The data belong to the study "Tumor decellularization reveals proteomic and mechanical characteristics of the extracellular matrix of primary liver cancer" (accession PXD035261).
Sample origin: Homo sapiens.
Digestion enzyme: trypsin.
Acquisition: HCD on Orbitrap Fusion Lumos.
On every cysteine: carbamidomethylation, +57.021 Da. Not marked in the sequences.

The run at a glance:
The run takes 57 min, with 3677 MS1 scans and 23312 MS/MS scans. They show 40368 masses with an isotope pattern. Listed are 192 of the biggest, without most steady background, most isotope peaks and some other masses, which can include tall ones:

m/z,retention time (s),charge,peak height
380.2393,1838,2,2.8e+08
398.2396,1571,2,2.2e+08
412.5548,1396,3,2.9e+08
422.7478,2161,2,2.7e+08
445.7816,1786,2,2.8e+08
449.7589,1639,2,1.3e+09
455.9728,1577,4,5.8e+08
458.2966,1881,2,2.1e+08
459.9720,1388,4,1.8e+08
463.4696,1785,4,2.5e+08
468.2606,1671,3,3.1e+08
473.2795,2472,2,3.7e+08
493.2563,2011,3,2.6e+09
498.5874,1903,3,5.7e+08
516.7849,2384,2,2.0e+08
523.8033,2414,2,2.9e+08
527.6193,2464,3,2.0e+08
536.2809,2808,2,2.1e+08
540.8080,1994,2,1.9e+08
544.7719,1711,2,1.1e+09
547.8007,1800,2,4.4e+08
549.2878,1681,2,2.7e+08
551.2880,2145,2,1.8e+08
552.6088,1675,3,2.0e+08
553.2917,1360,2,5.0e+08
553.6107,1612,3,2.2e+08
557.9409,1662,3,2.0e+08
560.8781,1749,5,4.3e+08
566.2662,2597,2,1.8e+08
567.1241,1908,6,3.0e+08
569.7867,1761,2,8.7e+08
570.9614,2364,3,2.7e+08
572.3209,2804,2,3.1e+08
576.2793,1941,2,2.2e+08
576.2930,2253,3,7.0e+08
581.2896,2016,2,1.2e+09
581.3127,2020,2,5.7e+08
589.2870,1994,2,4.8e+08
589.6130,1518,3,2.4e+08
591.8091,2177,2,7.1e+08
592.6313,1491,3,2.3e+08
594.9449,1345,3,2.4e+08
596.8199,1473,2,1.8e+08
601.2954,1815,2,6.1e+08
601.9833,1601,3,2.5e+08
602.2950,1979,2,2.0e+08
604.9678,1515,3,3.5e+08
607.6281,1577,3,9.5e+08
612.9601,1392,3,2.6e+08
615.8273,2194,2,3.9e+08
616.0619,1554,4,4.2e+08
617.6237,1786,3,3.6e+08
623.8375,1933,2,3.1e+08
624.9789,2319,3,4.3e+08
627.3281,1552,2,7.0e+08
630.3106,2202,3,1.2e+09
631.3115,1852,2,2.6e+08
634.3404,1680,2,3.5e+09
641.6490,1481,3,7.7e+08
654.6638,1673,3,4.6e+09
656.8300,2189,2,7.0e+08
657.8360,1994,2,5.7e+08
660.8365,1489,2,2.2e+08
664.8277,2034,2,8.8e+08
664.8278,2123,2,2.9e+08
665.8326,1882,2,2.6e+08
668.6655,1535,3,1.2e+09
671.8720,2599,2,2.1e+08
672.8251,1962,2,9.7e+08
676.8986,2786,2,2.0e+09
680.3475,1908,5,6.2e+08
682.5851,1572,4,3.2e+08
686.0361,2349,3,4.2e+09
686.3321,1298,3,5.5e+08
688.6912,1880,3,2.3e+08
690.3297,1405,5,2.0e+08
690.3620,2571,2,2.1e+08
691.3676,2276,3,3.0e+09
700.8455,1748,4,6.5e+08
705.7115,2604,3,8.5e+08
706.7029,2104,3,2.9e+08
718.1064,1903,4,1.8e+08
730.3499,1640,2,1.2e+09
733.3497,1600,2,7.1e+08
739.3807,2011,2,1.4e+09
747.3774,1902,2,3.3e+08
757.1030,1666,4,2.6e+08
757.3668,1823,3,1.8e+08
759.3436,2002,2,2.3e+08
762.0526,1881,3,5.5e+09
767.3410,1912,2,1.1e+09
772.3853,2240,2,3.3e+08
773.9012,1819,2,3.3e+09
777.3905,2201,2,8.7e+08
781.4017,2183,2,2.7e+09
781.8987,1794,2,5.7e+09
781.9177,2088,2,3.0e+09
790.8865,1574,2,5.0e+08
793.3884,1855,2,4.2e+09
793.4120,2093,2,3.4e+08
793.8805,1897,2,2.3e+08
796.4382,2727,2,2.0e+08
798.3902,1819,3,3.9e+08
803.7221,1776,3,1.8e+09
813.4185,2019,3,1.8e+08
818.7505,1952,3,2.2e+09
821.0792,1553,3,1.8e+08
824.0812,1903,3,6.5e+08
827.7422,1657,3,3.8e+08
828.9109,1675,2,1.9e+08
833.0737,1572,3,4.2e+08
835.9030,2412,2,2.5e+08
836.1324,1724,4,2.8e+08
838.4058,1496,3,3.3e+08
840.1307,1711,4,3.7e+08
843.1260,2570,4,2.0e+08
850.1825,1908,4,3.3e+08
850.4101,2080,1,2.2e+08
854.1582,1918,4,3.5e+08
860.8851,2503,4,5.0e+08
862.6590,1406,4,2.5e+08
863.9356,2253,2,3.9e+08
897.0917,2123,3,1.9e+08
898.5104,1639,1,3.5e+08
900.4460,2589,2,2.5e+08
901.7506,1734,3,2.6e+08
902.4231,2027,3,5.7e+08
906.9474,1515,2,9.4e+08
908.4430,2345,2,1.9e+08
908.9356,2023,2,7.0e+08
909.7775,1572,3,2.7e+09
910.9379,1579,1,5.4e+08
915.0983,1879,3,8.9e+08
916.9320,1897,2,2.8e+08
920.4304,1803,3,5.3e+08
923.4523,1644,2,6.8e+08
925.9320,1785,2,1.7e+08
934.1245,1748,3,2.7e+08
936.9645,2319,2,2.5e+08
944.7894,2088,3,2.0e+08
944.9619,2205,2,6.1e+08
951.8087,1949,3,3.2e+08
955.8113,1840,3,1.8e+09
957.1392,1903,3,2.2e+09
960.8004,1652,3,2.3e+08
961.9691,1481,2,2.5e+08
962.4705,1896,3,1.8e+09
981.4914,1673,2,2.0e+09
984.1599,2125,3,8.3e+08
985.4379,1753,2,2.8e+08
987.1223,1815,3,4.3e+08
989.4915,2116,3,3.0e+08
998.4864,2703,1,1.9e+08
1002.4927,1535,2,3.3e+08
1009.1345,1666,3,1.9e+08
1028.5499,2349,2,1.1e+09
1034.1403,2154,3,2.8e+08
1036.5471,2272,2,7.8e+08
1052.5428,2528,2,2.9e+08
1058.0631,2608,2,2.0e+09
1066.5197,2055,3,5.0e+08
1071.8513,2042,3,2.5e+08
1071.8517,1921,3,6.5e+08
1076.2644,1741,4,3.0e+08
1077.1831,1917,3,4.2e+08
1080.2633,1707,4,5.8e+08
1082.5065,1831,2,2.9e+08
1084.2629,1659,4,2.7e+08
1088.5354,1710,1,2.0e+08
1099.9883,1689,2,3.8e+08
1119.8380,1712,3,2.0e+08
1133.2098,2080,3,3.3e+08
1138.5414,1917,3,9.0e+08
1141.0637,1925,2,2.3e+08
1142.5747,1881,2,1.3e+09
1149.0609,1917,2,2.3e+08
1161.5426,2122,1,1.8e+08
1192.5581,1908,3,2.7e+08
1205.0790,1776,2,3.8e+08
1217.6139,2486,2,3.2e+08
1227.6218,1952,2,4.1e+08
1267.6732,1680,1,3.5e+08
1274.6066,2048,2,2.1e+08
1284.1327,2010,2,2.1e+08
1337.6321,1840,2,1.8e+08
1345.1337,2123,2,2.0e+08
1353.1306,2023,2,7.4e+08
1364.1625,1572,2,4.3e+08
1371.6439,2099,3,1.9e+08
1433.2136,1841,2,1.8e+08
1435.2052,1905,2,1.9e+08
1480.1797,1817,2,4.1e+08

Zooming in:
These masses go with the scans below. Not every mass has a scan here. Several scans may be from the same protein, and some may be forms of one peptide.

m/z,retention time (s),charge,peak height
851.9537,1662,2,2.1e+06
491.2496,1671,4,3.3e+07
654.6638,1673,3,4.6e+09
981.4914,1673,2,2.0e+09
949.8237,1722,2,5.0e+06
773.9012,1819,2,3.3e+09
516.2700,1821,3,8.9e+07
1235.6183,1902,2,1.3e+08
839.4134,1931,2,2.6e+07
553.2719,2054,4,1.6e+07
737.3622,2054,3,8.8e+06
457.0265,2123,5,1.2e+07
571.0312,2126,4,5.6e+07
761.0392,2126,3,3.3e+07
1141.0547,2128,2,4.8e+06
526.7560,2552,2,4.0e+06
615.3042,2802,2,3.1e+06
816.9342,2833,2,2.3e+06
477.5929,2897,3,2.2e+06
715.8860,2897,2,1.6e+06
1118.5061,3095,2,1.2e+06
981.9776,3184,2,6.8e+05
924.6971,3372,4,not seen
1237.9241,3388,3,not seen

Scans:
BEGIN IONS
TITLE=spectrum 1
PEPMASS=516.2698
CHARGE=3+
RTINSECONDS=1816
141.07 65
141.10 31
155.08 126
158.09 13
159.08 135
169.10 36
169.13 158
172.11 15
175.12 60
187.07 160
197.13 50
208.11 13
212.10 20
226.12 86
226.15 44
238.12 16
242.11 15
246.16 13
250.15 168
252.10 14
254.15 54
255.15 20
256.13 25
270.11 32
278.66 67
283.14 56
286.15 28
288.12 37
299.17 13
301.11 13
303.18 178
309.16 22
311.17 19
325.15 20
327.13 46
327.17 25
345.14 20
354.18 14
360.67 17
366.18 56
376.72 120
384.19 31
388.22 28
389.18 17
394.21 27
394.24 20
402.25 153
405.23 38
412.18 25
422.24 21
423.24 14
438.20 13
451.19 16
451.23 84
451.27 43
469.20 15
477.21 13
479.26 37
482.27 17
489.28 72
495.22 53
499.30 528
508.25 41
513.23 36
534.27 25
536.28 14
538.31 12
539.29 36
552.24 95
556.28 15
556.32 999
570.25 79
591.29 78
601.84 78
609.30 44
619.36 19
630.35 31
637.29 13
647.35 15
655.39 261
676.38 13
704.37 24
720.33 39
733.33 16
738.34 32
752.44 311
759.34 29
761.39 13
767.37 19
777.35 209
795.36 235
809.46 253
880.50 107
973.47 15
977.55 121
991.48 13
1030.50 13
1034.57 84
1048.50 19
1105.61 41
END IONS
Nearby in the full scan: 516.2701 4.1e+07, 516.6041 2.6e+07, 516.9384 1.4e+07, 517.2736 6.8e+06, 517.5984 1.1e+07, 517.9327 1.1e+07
Assigned peaks: 175.12 y_1, 246.16 y_2, 303.18 y_3, 402.25 y_4, 499.30 y_5, 250.15 y_5 2+, 556.32 y_6, 278.66 y_6 2+, 655.39 y_7, 752.44 y_8, 376.72 y_8 2+, 809.46 y_9, 405.23 y_9 2+, 880.50 y_10, 977.55 y_11, 489.28 y_11 2+, 1034.57 y_12, 1105.61 y_13, 601.84 y_14 2+, 630.35 y_15 2+, 187.07 b_2, 288.12 b_3, 345.14 b_4, 513.23 b_6, 570.25 b_7, 738.34 b_9, 795.36 b_10, 991.48 b_12, 1048.50 b_13, 158.09 y_1-NH3, 286.15 y_3-NH3, 482.27 y_5-NH3, 539.29 y_6-NH3, 270.11 b_3-H2O, 327.13 b_4-H2O, 495.22 b_6-H2O, 552.24 b_7-H2O, 720.33 b_9-H2O, 777.35 b_10-H2O, 973.47 b_12-H2O, 1030.50 b_13-H2O, 159.08 a_2, 767.37 a_10, 141.10 int PA-CO, 155.08 int GP, 169.10 int PA, 169.13 int PV-CO, 197.13 int PV, 226.12 int GPA, 238.12 int TGP-H2O, 254.15 int GPV, 256.13 int TGP, 283.14 int GPAG, 311.17 int GPVG, 327.17 int TGPA, 394.21 int PAGPA, 422.24 int PAGPV, 451.23 int PAGPAG, 479.26 int PAGPVG
Best hit: GETGPAGPAGPVGPVGAR (prob. 0.99)

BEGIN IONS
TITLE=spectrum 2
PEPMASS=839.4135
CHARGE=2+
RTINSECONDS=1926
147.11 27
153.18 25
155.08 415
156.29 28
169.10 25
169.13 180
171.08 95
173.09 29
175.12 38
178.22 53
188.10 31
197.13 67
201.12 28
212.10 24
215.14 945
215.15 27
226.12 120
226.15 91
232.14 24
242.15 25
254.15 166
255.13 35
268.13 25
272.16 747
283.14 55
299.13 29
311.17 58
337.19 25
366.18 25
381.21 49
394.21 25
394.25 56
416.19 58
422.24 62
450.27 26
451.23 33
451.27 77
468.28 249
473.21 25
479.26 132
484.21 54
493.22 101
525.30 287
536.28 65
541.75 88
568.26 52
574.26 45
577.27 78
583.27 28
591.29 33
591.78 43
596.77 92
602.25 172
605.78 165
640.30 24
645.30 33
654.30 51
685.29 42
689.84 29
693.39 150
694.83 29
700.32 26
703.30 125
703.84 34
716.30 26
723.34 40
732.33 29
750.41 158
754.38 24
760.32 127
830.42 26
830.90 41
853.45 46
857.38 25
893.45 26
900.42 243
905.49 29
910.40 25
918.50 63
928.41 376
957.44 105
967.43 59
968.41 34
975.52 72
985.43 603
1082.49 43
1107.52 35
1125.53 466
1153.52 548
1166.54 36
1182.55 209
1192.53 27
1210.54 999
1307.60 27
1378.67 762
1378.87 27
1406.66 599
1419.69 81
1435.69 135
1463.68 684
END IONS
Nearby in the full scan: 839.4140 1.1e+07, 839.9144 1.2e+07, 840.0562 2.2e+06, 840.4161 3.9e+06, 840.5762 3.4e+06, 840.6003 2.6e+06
Assigned peaks: 215.14 y_2, 272.16 y_3, 468.28 y_5, 525.30 y_6, 693.39 y_8, 750.41 y_9, 918.50 y_11, 975.52 y_12, 416.19 b_4, 473.21 b_5, 602.25 b_6, 703.30 b_7, 760.32 b_8, 857.38 b_9, 928.41 b_10, 985.43 b_11, 493.22 b_11 2+, 1082.49 b_12, 541.75 b_12 2+, 1153.52 b_13, 577.27 b_13 2+, 1210.54 b_14, 605.78 b_14 2+, 1307.60 b_15, 654.30 b_15 2+, 1406.66 b_16, 703.84 b_16 2+, 1463.68 b_17, 197.13 y_2-H2O, 254.15 y_3-H2O, 685.29 b_7-H2O, 910.40 b_10-H2O, 967.43 b_11-H2O, 968.41 b_11-NH3, 484.21 b_11-H2O 2+, 568.26 b_13-H2O 2+, 1192.53 b_14-H2O, 596.77 b_14-H2O 2+, 645.30 b_15-H2O 2+, 694.83 b_16-H2O 2+, 723.34 b_17-H2O 2+, 574.26 a_6, 900.42 a_10, 957.44 a_11, 1125.53 a_13, 1182.55 a_14, 1378.67 a_16, 1435.69 a_17, 830.90 p-NH3 2+, 155.08 int GP, 169.10 int PA, 226.12 int GPA, 283.14 int GPAG, 311.17 int GPVG, 394.21 int PAGPA, 422.24 int PAGPV, 451.23 int PAGPAG, 479.26 int PAGPVG
Best hit: SGDRGETGPAGPAGPVGPV (prob. 0.99)

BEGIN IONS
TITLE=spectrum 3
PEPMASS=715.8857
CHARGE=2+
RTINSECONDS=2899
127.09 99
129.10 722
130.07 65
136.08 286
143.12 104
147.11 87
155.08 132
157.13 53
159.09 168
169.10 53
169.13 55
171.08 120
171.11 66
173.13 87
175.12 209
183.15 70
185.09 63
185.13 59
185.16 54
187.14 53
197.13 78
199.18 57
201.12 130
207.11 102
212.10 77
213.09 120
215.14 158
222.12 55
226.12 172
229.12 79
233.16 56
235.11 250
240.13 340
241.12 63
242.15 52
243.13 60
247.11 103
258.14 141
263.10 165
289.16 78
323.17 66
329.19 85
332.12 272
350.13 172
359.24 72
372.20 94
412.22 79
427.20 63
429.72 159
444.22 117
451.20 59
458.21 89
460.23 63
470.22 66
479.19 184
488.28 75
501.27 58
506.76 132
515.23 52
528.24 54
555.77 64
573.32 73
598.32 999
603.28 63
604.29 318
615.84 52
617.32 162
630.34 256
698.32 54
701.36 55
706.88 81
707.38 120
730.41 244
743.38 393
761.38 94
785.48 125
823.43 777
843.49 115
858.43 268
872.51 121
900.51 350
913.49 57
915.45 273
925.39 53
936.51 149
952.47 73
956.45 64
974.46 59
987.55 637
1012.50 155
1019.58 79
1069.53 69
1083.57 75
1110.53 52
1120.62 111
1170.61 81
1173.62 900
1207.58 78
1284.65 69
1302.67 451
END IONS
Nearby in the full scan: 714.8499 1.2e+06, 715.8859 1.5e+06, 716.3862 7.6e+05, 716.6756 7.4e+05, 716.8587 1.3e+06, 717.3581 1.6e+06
Assigned peaks: 175.12 y_1, 359.24 y_3, 488.28 y_4, 617.32 y_5, 730.41 y_6, 843.49 y_7, 900.51 y_8, 987.55 y_9, 1173.62 y_10, 1302.67 y_11, 258.14 b_2, 444.22 b_3, 701.36 b_6, 1284.65 y_11-H2O, 240.13 b_2-H2O, 241.12 b_2-NH3, 427.20 b_3-NH3, 706.88 p-H2O 2+, 159.09 W immonium, 707.38 p-H2O 2+ iso1
Best hit: KEWSGLLEELAR (prob. 0.99)

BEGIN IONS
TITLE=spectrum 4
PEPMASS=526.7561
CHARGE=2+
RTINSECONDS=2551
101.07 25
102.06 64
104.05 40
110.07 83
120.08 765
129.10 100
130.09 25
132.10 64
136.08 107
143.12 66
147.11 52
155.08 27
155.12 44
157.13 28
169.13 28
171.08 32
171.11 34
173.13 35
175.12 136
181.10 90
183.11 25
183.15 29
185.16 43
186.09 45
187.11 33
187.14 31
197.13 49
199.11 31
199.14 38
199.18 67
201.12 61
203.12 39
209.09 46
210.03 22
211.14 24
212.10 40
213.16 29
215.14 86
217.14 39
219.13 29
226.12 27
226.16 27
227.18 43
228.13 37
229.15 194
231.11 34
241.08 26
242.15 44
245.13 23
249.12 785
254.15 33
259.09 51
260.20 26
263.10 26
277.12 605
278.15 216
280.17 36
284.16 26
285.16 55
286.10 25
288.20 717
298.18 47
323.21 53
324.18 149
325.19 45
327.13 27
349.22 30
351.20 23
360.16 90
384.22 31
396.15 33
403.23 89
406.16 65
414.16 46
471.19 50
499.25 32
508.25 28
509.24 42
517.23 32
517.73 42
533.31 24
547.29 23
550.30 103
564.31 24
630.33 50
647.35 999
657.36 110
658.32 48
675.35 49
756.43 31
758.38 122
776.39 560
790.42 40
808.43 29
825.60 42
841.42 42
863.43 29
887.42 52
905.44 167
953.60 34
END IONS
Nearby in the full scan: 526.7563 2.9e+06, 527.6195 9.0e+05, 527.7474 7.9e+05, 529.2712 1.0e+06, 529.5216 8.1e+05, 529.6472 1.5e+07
Assigned peaks: 175.12 y_1, 288.20 y_2, 403.23 y_3, 550.30 y_4, 647.35 y_5, 324.18 y_5 2+, 776.39 y_6, 905.44 y_7, 277.12 b_2, 406.16 b_3, 630.33 y_5-NH3, 758.38 y_6-H2O, 887.42 y_7-H2O, 249.12 a_2, 217.14 int PF-CO, 241.08 int EE-H2O, 245.13 int PF, 259.09 int EE, 263.10 int FD, 360.16 int PFD, 102.06 E immonium, 120.08 F immonium
Best hit: FEEPFDIR (prob. 0.99)

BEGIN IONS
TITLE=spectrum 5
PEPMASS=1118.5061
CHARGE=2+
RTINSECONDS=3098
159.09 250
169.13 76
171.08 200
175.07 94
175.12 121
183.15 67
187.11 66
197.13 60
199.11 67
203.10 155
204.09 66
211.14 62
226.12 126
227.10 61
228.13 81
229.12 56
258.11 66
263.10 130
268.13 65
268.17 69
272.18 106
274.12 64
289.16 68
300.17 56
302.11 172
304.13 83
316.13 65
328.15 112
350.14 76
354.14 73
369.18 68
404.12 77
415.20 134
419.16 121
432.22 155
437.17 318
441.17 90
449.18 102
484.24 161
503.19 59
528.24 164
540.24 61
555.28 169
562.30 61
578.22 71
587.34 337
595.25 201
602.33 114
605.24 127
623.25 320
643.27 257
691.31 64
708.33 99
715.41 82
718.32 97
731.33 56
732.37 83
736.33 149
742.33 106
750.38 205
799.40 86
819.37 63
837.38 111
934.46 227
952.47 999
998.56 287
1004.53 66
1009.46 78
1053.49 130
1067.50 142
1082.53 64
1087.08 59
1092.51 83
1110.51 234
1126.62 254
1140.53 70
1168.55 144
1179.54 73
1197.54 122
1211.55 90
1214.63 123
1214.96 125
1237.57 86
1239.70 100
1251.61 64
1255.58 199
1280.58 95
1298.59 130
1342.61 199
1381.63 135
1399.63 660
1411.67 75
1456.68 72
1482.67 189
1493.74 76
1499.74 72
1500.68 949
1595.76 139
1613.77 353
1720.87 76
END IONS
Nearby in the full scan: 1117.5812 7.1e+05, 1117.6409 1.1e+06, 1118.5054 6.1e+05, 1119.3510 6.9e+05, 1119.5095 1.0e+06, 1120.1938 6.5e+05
Assigned peaks: 203.10 y_2, 528.24 y_5, 643.27 y_6, 742.33 y_7, 952.47 y_9, 1067.50 y_10, 1168.55 y_11, 1255.58 y_12, 1342.61 y_13, 1399.63 y_14, 1500.68 y_15, 1613.77 y_16, 175.07 b_2, 437.17 b_4, 623.25 b_5, 736.33 b_6, 837.38 b_7, 934.46 y_9-H2O, 1237.57 y_12-H2O, 1381.63 y_14-H2O, 691.31 y_14-H2O 2+, 1482.67 y_15-H2O, 1595.76 y_16-H2O, 304.13 b_3-H2O, 419.16 b_4-H2O, 605.24 b_5-H2O, 718.32 b_6-H2O, 819.37 b_7-H2O, 595.25 a_5, 708.33 a_6, 183.15 int PL-CO, 211.14 int PL, 263.10 int FD, 272.18 int WL-CO, 274.12 int DW-CO, 300.17 int WL, 302.11 int DW, 350.14 int SFD, 354.14 int DHT, 415.20 int DWL, 441.17 int DHTS, 449.18 int FDW, 562.30 int PLVDH, 159.09 W immonium
Best hit: SSFDWLTGSSTDPLVDHTSPS (prob. 0.99)

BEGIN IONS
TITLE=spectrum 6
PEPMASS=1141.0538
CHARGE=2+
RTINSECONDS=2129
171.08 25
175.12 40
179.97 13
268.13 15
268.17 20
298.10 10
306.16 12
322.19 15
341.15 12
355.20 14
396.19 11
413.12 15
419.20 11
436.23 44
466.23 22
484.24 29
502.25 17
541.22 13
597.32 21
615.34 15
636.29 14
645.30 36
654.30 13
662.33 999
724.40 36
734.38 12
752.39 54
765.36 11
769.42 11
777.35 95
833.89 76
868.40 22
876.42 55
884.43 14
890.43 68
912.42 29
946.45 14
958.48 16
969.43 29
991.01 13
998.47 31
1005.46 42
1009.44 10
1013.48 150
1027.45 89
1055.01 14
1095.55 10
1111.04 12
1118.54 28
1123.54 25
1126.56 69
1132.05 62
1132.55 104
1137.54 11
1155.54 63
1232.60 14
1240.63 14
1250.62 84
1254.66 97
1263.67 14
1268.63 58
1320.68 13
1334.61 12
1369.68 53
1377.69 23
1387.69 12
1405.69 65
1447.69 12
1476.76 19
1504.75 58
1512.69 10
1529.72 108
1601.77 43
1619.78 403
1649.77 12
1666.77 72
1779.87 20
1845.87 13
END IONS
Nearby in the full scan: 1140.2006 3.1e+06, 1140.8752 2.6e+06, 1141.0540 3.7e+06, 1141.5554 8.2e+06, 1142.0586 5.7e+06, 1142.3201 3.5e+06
Assigned peaks: 175.12 y_1, 322.19 y_2, 436.23 y_3, 662.33 y_5, 777.35 y_6, 876.42 y_7, 1013.48 y_8, 1126.56 y_9, 1254.66 y_10, 1369.68 y_11, 1529.72 y_12, 765.36 y_12 2+, 1666.77 y_13, 833.89 y_13 2+, 1779.87 y_14, 890.43 y_14 2+, 998.47 y_16 2+, 1055.01 y_17 2+, 502.25 b_5, 615.34 b_6, 752.39 b_7, 912.42 b_8, 1027.45 b_9, 1155.54 b_10, 1268.63 b_11, 1405.69 b_12, 1504.75 b_13, 1619.78 b_14, 1845.87 b_16, 419.20 y_3-NH3, 645.30 y_5-NH3, 1512.69 y_12-NH3, 268.17 b_3-H2O, 355.20 b_4-H2O, 484.24 b_5-H2O, 597.32 b_6-H2O, 734.38 b_7-H2O, 1009.44 b_9-H2O, 1137.54 b_10-H2O, 1250.62 b_11-H2O, 1387.69 b_12-H2O, 1601.77 b_14-H2O, 724.40 a_7, 884.43 a_8, 1240.63 a_11, 1377.69 a_12, 1476.76 a_13, 1132.05 p-H2O 2+, 1132.55 p-NH3 2+, 298.10 int HC, 341.15 int PEN, 413.12 int HCD, 541.22 int HCDK
Best hit: ATLSELHCDKLHVDPENFR (prob. 0.99)

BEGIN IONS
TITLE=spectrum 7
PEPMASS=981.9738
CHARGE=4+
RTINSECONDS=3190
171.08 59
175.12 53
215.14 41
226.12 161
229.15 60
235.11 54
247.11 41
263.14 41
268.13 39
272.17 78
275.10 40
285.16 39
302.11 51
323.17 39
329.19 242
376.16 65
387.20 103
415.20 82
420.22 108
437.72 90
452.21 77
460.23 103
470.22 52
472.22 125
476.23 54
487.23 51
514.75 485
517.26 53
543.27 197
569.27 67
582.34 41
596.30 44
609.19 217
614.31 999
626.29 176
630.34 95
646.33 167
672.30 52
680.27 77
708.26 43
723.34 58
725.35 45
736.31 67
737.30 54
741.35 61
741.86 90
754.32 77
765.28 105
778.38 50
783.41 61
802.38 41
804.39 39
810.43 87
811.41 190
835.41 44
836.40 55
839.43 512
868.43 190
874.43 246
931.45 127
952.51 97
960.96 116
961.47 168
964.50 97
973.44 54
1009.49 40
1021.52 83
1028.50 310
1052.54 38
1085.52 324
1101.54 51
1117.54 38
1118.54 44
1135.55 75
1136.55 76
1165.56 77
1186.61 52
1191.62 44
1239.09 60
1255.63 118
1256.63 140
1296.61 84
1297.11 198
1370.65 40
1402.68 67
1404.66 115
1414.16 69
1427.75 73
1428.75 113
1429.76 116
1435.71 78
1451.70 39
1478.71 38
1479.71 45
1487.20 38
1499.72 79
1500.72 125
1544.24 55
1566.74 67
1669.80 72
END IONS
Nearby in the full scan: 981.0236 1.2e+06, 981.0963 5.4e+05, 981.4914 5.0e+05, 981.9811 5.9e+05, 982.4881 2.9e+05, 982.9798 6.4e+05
Assigned peaks: 517.26 y_4, 614.31 y_5, 839.43 y_7, 420.22 y_7 2+, 952.51 y_8, 1186.61 y_10, 487.23 b_5, 811.41 b_9, 868.43 b_10, 1135.55 b_13, 1402.68 b_16, 1499.72 b_17, 1669.80 b_19, 835.41 b_19 2+, 960.96 b_22 2+, 1009.49 b_23 2+, 1101.54 b_25 2+, 1165.56 b_27 2+, 1239.09 b_28 2+, 1296.61 b_29 2+, 1487.20 b_32 2+, 596.30 y_5-H2O, 725.35 y_6-NH3, 1117.54 b_13-H2O, 741.35 b_17-H2O 2+, 741.86 b_17-NH3 2+, 1404.66 b_31-H2O 2+, 783.41 a_9, 226.12 int AGP, 268.13 int GPP(+15.99), 323.17 int PQP, 961.47 b_22 2+ iso1, 1118.54 b_13-H2O iso1, 1136.55 b_13 iso1, 1297.11 b_29 2+ iso1, 1500.72 b_17 iso1
Best hit: GRTGDAGPVGPP(+15.99)GP(+15.99)PGPP(+15.99)GPPGPPSAGFDFSFLPQPP(+15.99)QEK (prob. 0.20); alternatively GRTGDAGPVGP(+15.99)PGPP(+15.99)GPP(+15.99)GPPGPPSAGFDFSFLPQPP(+15.99)QEK (prob. 0.20)

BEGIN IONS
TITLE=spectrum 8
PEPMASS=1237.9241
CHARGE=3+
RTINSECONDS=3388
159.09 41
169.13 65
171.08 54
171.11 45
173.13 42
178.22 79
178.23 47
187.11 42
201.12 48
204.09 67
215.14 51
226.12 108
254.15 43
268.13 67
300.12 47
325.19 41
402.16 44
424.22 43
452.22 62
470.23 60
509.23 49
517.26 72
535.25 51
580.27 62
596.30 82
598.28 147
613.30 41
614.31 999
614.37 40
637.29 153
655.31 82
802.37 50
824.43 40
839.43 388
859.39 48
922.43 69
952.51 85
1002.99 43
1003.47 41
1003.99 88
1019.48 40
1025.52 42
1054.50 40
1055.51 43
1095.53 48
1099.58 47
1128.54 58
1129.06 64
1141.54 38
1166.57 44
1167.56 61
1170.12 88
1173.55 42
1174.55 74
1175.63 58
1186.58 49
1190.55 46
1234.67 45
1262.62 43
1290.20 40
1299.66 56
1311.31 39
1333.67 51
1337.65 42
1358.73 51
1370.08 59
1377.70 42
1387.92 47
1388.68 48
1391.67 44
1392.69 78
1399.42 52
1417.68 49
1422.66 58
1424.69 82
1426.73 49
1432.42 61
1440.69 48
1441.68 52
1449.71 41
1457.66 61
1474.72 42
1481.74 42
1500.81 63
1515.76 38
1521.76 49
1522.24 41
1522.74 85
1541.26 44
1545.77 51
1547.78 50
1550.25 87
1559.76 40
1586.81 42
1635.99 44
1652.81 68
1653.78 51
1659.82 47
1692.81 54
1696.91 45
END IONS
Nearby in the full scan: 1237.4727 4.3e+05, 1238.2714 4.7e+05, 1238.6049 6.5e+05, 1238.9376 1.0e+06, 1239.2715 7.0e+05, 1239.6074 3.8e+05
Assigned peaks: 517.26 y_4, 614.31 y_5, 839.43 y_7, 952.51 y_8, 1099.58 y_9, 1333.67 y_11, 1652.81 y_14, 1002.99 y_18 2+, 402.16 b_5, 598.28 b_7, 655.31 b_8, 922.43 b_11, 1019.48 b_12, 1173.55 b_14, 1440.69 b_17, 596.30 y_5-H2O, 580.27 b_7-H2O, 637.29 b_8-H2O, 1422.66 b_17-H2O, 226.12 int AGP, 254.15 int GPV, 268.13 int GP(+15.99)P, 325.19 int AGPV, 452.22 int P(+15.99)GPPS, 535.25 int PP(+15.99)GPP(+15.99)G, 1441.68 b_17 iso1
Best hit: TGDAGPVGP(+15.99)PGPPGPP(+15.99)GPP(+15.99)GPPSAGFDFSFLPQPP(+15.99)QEK (prob. 0.30)

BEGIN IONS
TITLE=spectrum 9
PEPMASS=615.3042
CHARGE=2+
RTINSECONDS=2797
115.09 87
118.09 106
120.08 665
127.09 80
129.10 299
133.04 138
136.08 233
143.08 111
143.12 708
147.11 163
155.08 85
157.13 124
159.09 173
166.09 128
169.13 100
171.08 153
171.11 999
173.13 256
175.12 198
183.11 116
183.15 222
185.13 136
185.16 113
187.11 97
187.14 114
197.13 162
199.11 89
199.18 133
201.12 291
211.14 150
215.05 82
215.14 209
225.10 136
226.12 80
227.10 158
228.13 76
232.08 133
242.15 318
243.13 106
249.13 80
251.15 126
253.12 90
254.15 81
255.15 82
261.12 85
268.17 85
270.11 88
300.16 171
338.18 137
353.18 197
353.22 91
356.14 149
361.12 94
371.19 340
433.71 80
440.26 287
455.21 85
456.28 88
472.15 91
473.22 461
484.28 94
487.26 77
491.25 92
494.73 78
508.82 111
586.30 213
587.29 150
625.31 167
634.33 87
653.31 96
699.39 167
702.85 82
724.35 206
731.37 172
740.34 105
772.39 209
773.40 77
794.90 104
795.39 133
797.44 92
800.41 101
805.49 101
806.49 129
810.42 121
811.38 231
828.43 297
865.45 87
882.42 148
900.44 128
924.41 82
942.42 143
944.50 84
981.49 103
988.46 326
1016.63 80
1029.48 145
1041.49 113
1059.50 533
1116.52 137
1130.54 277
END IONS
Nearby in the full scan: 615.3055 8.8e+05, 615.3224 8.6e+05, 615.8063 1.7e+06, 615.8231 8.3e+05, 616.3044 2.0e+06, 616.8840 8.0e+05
Assigned peaks: 118.09 y_1, 249.13 y_2, 473.22 y_4, 586.30 y_5, 699.39 y_6, 828.43 y_7, 988.46 y_8, 494.73 y_8 2+, 1059.50 y_9, 1130.54 y_10, 171.11 b_2, 242.15 b_3, 981.49 b_9, 491.25 b_9 2+, 455.21 y_4-H2O, 810.42 y_7-H2O, 1041.49 y_9-H2O, 143.12 a_2, 338.18 int LHS, 361.12 int ACE, 133.04 C(cam) immonium
Best hit: VAACELLHSMV (prob. 0.99)

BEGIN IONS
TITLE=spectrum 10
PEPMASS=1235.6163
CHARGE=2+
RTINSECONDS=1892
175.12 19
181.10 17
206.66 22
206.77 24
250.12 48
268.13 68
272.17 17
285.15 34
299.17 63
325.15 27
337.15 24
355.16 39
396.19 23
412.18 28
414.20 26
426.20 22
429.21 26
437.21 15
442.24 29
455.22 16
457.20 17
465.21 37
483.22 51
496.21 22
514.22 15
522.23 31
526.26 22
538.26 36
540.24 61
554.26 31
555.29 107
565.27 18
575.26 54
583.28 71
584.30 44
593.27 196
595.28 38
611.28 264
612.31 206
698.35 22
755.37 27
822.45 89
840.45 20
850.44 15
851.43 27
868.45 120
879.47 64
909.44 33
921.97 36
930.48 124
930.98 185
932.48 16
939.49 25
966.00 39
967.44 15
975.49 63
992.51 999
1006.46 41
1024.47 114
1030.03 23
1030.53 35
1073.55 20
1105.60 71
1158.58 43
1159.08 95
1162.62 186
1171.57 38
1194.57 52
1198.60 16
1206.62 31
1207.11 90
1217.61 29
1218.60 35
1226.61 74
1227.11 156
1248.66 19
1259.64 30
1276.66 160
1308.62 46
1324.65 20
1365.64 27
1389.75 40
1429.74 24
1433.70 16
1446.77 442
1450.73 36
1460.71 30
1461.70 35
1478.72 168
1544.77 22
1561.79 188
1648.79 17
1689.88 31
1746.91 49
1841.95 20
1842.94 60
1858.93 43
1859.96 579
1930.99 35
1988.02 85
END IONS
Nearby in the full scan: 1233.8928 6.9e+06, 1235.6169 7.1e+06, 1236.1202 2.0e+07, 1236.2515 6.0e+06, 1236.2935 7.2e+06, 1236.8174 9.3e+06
Assigned peaks: 175.12 y_1, 272.17 y_2, 442.24 y_4, 555.29 y_5, 612.31 y_6, 822.45 y_8, 879.47 y_9, 992.51 y_10, 1105.60 y_11, 1162.62 y_12, 1276.66 y_13, 1389.75 y_14, 1446.77 y_15, 1561.79 y_16, 1689.88 y_17, 1746.91 y_18, 1859.96 y_19, 930.48 y_19 2+, 1930.99 y_20, 966.00 y_20 2+, 1988.02 y_21, 1030.03 y_22 2+, 1073.55 y_23 2+, 1158.58 y_25 2+, 1207.11 y_26 2+, 268.13 b_3, 325.15 b_4, 412.18 b_5, 483.22 b_6, 540.24 b_7, 611.28 b_8, 909.44 b_11, 1024.47 b_12, 1194.57 b_14, 1308.62 b_15, 1365.64 b_16, 1478.72 b_17, 1648.79 b_19, 1858.93 b_21, 538.26 y_5-NH3, 595.28 y_6-NH3, 975.49 y_10-NH3, 1259.64 y_13-NH3, 1429.74 y_15-NH3, 1544.77 y_16-NH3, 1841.95 y_19-H2O, 1842.94 y_19-NH3, 921.97 y_19-NH3 2+, 1198.60 y_26-NH3 2+, 250.12 b_3-H2O, 465.21 b_6-H2O, 522.23 b_7-H2O, 593.27 b_8-H2O, 1006.46 b_12-H2O, 1460.71 b_17-H2O, 1461.70 b_17-NH3, 455.22 a_6, 583.28 a_8, 1450.73 a_17, 1226.61 p-H2O 2+, 1227.11 p-NH3 2+, 285.15 int GLN, 299.17 int P(+15.99)GK, 355.16 int PP(+15.99)GS, 414.20 int P(+15.99)GKD, 426.20 int PP(+15.99)GSA, 457.20 int P(+15.99)GSAGA, 584.30 int P(+15.99)GKDGL, 930.98 y_19 2+ iso1, 1030.53 y_22 2+ iso1, 1159.08 y_25 2+ iso1
Best hit: GPP(+15.99)GSAGAP(+15.99)GKDGLNGLP(+15.99)GPIGP(+15.99)P(+15.99)GPR (prob. 0.75)

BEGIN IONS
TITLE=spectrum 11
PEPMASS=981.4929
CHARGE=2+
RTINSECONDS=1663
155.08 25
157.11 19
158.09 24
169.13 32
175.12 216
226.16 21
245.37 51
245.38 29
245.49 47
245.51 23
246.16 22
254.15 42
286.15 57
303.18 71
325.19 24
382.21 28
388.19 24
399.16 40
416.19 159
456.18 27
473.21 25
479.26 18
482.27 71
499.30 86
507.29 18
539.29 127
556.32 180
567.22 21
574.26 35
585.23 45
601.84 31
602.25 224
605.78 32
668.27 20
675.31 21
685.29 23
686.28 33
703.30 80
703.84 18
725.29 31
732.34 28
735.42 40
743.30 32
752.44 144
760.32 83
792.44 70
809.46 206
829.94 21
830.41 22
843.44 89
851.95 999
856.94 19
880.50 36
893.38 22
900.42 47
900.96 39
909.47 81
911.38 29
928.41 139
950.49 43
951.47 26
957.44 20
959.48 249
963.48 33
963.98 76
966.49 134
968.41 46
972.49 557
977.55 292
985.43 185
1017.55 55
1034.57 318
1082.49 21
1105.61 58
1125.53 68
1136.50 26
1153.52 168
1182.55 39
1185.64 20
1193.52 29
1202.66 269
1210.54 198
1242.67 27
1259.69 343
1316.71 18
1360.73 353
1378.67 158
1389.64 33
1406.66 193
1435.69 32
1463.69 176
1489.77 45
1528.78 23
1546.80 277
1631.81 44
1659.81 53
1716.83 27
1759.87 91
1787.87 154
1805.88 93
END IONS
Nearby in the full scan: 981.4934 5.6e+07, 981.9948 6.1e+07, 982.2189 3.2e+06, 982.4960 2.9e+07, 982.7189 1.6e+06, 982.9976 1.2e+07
Against scan 2, this peptide measures about 284.16 Da heavier. Shared peaks include that scan's b_11, b_12, b_13, b_14, b_14 2+, b_16, b_16 2+ and b_17. Moved by the same mass: scan 2's y_2 to 499.30 (y_5 here), y_3 to 556.32 (y_6 here), y_5 to 752.44 (y_8 here), y_6 to 809.46 (y_9 here), y_8 to 977.55 (y_11 here).
Assigned peaks: 175.12 y_1, 246.16 y_2, 303.18 y_3, 499.30 y_5, 556.32 y_6, 752.44 y_8, 809.46 y_9, 880.50 y_10, 977.55 y_11, 1034.57 y_12, 1105.61 y_13, 1202.66 y_14, 601.84 y_14 2+, 1259.69 y_15, 1360.73 y_16, 1489.77 y_17, 1546.80 y_18, 851.95 y_19 2+, 909.47 y_20 2+, 416.19 b_4, 473.21 b_5, 602.25 b_6, 703.30 b_7, 760.32 b_8, 928.41 b_10, 985.43 b_11, 1082.49 b_12, 1153.52 b_13, 1210.54 b_14, 605.78 b_14 2+, 1406.66 b_16, 703.84 b_16 2+, 1463.69 b_17, 732.34 b_17 2+, 1659.81 b_19, 830.41 b_19 2+, 1716.83 b_20, 1787.87 b_21, 157.11 y_1-H2O, 158.09 y_1-NH3, 286.15 y_3-NH3, 482.27 y_5-NH3, 539.29 y_6-NH3, 735.42 y_8-NH3, 792.44 y_9-NH3, 1017.55 y_12-NH3, 1185.64 y_14-NH3, 1242.67 y_15-NH3, 1528.78 y_18-H2O, 843.44 y_19-NH3 2+, 900.96 y_20-NH3 2+, 399.16 b_4-NH3, 456.18 b_5-NH3, 585.23 b_6-NH3, 685.29 b_7-H2O, 686.28 b_7-NH3, 743.30 b_8-NH3, 911.38 b_10-NH3, 968.41 b_11-NH3, 1136.50 b_13-NH3, 1193.52 b_14-NH3, 1389.64 b_16-NH3, 388.19 a_4, 574.26 a_6, 675.31 a_7, 900.42 a_10, 957.44 a_11, 1125.53 a_13, 1182.55 a_14, 1378.67 a_16, 1435.69 a_17, 1631.81 a_19, 1759.87 a_21, 972.49 p-H2O 2+, 155.08 int GP, 254.15 int GPV, 325.19 int AGPV, 479.26 int PAGPVG, 507.29 int PVGPVG
Best hit: SGDRGETGPAGPAGPVGPVGAR (prob. 0.99)

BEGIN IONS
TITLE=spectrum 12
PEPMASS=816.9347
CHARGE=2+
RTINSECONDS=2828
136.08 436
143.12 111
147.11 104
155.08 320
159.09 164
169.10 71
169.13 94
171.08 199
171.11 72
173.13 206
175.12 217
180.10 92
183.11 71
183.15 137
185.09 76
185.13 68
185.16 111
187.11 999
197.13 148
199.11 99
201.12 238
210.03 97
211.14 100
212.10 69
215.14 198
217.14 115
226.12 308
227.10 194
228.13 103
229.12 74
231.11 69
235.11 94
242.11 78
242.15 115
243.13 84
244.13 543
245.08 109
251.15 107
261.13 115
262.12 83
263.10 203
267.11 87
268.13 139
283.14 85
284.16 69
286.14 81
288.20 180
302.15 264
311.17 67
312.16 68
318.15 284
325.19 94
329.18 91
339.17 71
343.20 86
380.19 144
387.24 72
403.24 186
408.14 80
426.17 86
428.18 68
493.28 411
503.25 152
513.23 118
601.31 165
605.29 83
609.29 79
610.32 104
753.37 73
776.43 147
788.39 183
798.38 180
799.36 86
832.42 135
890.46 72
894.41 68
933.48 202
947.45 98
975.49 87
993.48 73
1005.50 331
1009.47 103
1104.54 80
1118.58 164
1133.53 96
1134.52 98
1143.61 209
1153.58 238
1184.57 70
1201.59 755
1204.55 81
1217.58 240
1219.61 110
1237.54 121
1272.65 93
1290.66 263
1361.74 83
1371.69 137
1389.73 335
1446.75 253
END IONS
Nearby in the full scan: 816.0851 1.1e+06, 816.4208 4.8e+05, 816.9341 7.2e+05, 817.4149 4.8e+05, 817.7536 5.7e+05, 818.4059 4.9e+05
Assigned peaks: 187.11 y_2, 244.13 y_3, 343.20 y_4, 267.11 b_2, 380.19 b_3, 493.28 b_4, 776.43 b_7, 890.46 b_8, 1005.50 b_9, 503.25 b_9 2+, 1118.58 b_10, 610.32 b_11 2+, 1290.66 b_12, 1389.73 b_13, 1446.75 b_14, 169.10 y_2-H2O, 226.12 y_3-H2O, 325.19 y_4-H2O, 601.31 b_11-H2O 2+, 1272.65 b_12-H2O, 1361.74 a_13, 228.13 int AVG, 284.16 int PSV, 329.18 int TAVG, 513.23 int PSVND
Best hit: HELLPSVNDITAVGPA (prob. 0.99)

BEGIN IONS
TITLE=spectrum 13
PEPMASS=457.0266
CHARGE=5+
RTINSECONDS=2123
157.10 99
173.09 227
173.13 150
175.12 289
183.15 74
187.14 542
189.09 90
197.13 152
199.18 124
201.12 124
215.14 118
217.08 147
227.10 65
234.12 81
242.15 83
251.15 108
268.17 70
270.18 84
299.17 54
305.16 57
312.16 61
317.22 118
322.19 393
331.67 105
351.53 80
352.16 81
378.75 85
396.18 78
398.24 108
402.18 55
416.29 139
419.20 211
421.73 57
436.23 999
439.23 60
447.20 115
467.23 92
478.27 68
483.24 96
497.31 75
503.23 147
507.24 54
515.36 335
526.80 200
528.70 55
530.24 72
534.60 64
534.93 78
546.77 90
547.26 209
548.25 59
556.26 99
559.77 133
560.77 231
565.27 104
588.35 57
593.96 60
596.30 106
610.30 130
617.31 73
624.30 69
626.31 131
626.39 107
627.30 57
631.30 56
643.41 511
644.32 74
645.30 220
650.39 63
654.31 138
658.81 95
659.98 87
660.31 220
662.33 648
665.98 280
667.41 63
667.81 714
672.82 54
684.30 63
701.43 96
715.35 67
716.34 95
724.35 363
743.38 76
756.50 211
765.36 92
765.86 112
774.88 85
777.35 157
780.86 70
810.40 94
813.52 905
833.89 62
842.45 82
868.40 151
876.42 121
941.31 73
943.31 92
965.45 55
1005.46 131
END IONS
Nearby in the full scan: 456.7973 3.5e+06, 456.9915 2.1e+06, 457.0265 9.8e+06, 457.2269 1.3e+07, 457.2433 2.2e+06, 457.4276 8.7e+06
The same neutral mass as scan 6, at another charge and at about the same time. Shared peaks include scan 6's y_1, y_2, y_3, y_5, y_6, y_7, y_12 2+ and y_13 2+.
Assigned peaks: 175.12 y_1, 322.19 y_2, 436.23 y_3, 565.27 y_4, 662.33 y_5, 331.67 y_5 2+, 777.35 y_6, 876.42 y_7, 507.24 y_8 2+, 765.36 y_12 2+, 833.89 y_13 2+, 556.26 y_13 3+, 593.96 y_14 3+, 665.98 y_16 3+, 173.09 b_2, 810.40 b_14 2+, 305.16 y_2-NH3, 419.20 y_3-NH3, 547.26 y_4-H2O, 548.25 y_4-NH3, 644.32 y_5-H2O, 645.30 y_5-NH3, 268.17 b_3-H2O, 626.31 b_11-NH3 2+, 312.16 int VDP, 352.16 int HVD, 467.23 int SELH, 765.86 y_12 2+ iso1
Best hit: ATLSELHCDKLHVDPENFR (prob. 0.99)

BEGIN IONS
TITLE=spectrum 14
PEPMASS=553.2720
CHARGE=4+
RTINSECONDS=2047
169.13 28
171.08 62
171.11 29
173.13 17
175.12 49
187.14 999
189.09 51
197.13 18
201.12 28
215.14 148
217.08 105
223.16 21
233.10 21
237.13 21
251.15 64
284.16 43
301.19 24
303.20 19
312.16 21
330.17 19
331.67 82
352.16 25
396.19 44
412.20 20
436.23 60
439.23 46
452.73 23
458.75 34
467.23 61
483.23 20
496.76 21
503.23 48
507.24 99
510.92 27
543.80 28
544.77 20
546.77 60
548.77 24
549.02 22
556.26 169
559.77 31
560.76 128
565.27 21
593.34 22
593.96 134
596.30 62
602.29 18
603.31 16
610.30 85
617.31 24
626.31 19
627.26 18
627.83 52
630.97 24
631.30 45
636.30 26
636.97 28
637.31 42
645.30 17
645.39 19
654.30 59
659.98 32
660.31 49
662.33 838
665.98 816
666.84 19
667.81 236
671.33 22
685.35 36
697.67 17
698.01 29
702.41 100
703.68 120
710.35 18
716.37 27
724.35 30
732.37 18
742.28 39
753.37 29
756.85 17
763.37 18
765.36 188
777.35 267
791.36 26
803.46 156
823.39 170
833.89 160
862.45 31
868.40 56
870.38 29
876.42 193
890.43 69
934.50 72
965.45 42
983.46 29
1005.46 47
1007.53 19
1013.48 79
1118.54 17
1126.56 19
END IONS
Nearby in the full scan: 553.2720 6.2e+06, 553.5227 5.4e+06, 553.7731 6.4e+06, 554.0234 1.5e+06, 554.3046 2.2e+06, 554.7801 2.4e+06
Against scan 6, the neutral mass is about 71.03 Da lighter. Shared peaks include scan 6's y_5, y_6, y_7, y_8, y_9, y_12 2+, y_13 2+ and y_14 2+.
Assigned peaks: 175.12 y_1, 436.23 y_3, 565.27 y_4, 662.33 y_5, 331.67 y_5 2+, 777.35 y_6, 876.42 y_7, 1013.48 y_8, 507.24 y_8 2+, 1126.56 y_9, 627.83 y_10 2+, 685.35 y_11 2+, 765.36 y_12 2+, 833.89 y_13 2+, 556.26 y_13 3+, 890.43 y_14 2+, 593.96 y_14 3+, 636.97 y_15 3+, 665.98 y_16 3+, 703.68 y_17 3+, 215.14 b_2, 645.30 y_5-NH3, 756.85 y_12-NH3 2+, 197.13 b_2-H2O, 284.16 b_3-H2O, 187.14 a_2, 548.77 p-H2O 4+, 549.02 p-NH3 4+, 173.13 int LS-CO, 189.09 int SE-CO, 201.12 int LS, 217.08 int SE, 223.16 int LH-CO, 237.13 int HV, 251.15 int LH, 312.16 int VDP, 330.17 int LSE, 352.16 int HVD, 467.23 int SELH, 637.31 y_15 3+ iso1
Best hit: TLSELHCDKLHVDPENFR (prob. 0.99)

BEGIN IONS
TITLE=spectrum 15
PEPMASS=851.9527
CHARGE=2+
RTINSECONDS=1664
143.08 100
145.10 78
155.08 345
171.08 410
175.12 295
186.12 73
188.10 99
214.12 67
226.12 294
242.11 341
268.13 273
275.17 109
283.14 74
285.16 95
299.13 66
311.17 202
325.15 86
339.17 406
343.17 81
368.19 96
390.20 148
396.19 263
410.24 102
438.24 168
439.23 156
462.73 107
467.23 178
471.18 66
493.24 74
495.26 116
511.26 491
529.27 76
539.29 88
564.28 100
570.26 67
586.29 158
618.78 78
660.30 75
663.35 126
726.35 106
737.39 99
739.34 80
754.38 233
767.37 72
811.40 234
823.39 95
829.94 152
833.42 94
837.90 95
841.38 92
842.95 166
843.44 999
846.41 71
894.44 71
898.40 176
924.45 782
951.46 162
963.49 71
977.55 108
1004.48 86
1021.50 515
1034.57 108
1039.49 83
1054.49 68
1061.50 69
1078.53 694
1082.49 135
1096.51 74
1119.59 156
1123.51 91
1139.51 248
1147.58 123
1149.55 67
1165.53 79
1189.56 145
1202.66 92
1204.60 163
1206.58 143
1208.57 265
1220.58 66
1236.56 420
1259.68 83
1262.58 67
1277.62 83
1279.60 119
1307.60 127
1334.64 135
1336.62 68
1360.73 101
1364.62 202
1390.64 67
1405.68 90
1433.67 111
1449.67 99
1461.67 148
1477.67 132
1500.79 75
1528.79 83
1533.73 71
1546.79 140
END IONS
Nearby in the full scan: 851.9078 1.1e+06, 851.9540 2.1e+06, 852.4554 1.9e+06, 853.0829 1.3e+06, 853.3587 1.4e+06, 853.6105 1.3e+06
Against scan 1, this peptide measures about 156.10 Da heavier. The peaks in common include scan 1's y_1, y_11 and y_12. Moved by the same mass: scan 1's b_2 to 343.17 (b_3 here), b_7 to 726.35 (b_8 here), b_9 to 894.44 (b_10 here), b_10 to 951.46 (b_11 here), b_12 to 1147.58 (b_13 here).
Assigned peaks: 175.12 y_1, 977.55 y_11, 1034.57 y_12, 1202.66 y_14, 1259.68 y_15, 1360.73 y_16, 1546.79 y_18, 343.17 b_3, 726.35 b_8, 894.44 b_10, 951.46 b_11, 1147.58 b_13, 1204.60 b_14, 1528.79 b_18, 539.29 y_6-NH3, 467.23 b_11-H2O 2+, 1119.59 a_13, 1500.79 a_18, 842.95 p-H2O 2+, 843.44 p-NH3 2+, 226.12 int GPA, 283.14 int GPAG, 311.17 int GPVG
Best hit: RGETGPAGPAGPVGPVGAR (prob. 0.99)

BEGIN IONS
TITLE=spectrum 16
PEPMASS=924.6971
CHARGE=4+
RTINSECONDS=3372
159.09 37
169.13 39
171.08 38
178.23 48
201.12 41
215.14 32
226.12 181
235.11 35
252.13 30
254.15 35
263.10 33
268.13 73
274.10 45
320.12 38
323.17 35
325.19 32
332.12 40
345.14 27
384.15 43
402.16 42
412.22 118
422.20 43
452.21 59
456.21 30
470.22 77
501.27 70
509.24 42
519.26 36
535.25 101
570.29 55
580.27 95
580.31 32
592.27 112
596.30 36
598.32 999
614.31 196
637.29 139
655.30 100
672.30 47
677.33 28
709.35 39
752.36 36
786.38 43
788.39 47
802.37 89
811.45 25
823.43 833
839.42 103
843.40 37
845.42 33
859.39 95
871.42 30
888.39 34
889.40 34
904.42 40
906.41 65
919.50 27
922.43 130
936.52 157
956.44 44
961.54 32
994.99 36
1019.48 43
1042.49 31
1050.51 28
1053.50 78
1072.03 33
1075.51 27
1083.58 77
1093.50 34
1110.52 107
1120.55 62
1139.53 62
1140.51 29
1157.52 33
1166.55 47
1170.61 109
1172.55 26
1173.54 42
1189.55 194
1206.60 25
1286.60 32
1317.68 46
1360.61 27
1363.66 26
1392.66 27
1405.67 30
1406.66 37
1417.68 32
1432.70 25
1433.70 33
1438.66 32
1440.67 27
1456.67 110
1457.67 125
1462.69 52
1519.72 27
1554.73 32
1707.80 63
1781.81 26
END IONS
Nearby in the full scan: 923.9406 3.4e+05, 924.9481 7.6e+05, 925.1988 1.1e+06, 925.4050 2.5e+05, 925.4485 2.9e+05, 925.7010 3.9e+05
Assigned peaks: 501.27 y_4, 598.32 y_5, 823.43 y_7, 412.22 y_7 2+, 936.52 y_8, 1083.58 y_9, 1170.61 y_10, 1317.68 y_11, 1432.70 y_12, 994.99 y_18 2+, 1072.03 y_20 2+, 1120.55 y_21 2+, 274.10 b_3, 345.14 b_4, 402.16 b_5, 655.30 b_8, 752.36 b_9, 922.43 b_11, 1019.48 b_12, 1189.55 b_14, 1286.60 b_15, 1456.67 b_17, 1707.80 b_20, 580.31 y_5-H2O, 709.35 y_6-NH3, 845.42 y_15-H2O 2+, 384.15 b_5-H2O, 580.27 b_7-H2O, 637.29 b_8-H2O, 904.42 b_11-H2O, 1438.66 b_17-H2O, 171.08 int P(+15.99)G, 226.12 int PQ, 235.11 int FS, 252.13 int GPP, 254.15 int GPV, 263.10 int FD, 268.13 int GPP(+15.99), 320.12 int GFD, 323.17 int PQP, 325.19 int AGPV, 422.20 int P(+15.99)GPPG, 452.21 int PPQE, 519.26 int PP(+15.99)GPPG, 535.25 int PP(+15.99)GPP(+15.99)G, 677.33 int PQPPQE, 1433.70 y_12 iso1, 1457.67 b_17 iso1
Best hit: TGDAGPVGPP(+15.99)GPP(+15.99)GPP(+15.99)GPPGPPSAGFDFSFLPQPPQEK (prob. 0.70)

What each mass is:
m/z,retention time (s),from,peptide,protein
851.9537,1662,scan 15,RGETGPAGPAGPVGPVGAR,COL1A1
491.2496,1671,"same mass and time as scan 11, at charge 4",SGDRGETGPAGPAGPVGPVGAR,COL1A1
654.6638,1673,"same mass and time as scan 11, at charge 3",SGDRGETGPAGPAGPVGPVGAR,COL1A1
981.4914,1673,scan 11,SGDRGETGPAGPAGPVGPVGAR,COL1A1
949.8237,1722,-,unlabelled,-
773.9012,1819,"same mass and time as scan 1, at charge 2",GETGPAGPAGPVGPVGAR,COL1A1
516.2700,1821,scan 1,GETGPAGPAGPVGPVGAR,COL1A1
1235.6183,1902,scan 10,GPP(+15.99)GSAGAP(+15.99)GKDGLNGLP(+15.99)GPIGP(+15.99)P(+15.99)GPR (uncertain),"COL1A1, if the peptide is right"
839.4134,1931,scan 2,SGDRGETGPAGPAGPVGPV,COL1A1
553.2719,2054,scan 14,TLSELHCDKLHVDPENFR,HBB (or a close relative)
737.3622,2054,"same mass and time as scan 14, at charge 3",TLSELHCDKLHVDPENFR,HBB (or a close relative)
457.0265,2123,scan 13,ATLSELHCDKLHVDPENFR,HBB (or a close relative)
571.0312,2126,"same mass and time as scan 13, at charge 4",ATLSELHCDKLHVDPENFR,HBB (or a close relative)
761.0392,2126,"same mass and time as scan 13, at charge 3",ATLSELHCDKLHVDPENFR,HBB (or a close relative)
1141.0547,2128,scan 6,ATLSELHCDKLHVDPENFR,HBB (or a close relative)
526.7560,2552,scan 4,FEEPFDIR,PFKP
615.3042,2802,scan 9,VAACELLHSMV,PRKDC
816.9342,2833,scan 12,HELLPSVNDITAVGPA,PON2
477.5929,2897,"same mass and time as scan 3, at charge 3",KEWSGLLEELAR,PFKP
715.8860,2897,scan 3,KEWSGLLEELAR,PFKP
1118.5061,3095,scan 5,SSFDWLTGSSTDPLVDHTSPS,PRKDC
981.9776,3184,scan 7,GRTGDAGPVGPP(+15.99)GP(+15.99)PGPP(+15.99)GPPGPPSAGFDFSFLPQPP(+15.99)QEK (only a guess),"COL1A1, if the peptide is right"
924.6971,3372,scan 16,TGDAGPVGPP(+15.99)GPP(+15.99)GPP(+15.99)GPPGPPSAGFDFSFLPQPPQEK (uncertain),"COL1A1, if the peptide is right"
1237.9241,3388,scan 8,TGDAGPVGP(+15.99)PGPPGPP(+15.99)GPP(+15.99)GPPSAGFDFSFLPQPP(+15.99)QEK (only a guess),"COL1A1, if the peptide is right"

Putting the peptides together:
- Scans 1, 2, 11 and 15: 4 peptides of Collagen alpha-1(I) chain (COL1A1, P02452). These scans cover residues 1063-1084 of its 1464 residues. Scans 7, 8, 10 and 16 may belong here too.
- Scans 3 and 4: 2 peptides of ATP-dependent 6-phosphofructokinase, platelet type (PFKP, Q01813). These scans cover residues 139-150 and 606-613 of its 784 residues.
- Scans 5 and 9: 2 peptides of DNA-dependent protein kinase catalytic subunit (PRKDC, P78527). These scans cover residues 928-938 and 2654-2674 of its 4128 residues.
- Scans 6, 13 and 14: 2 peptides of Hemoglobin subunit beta (HBB, P68871). These scans cover residues 87-105 of its 147 residues.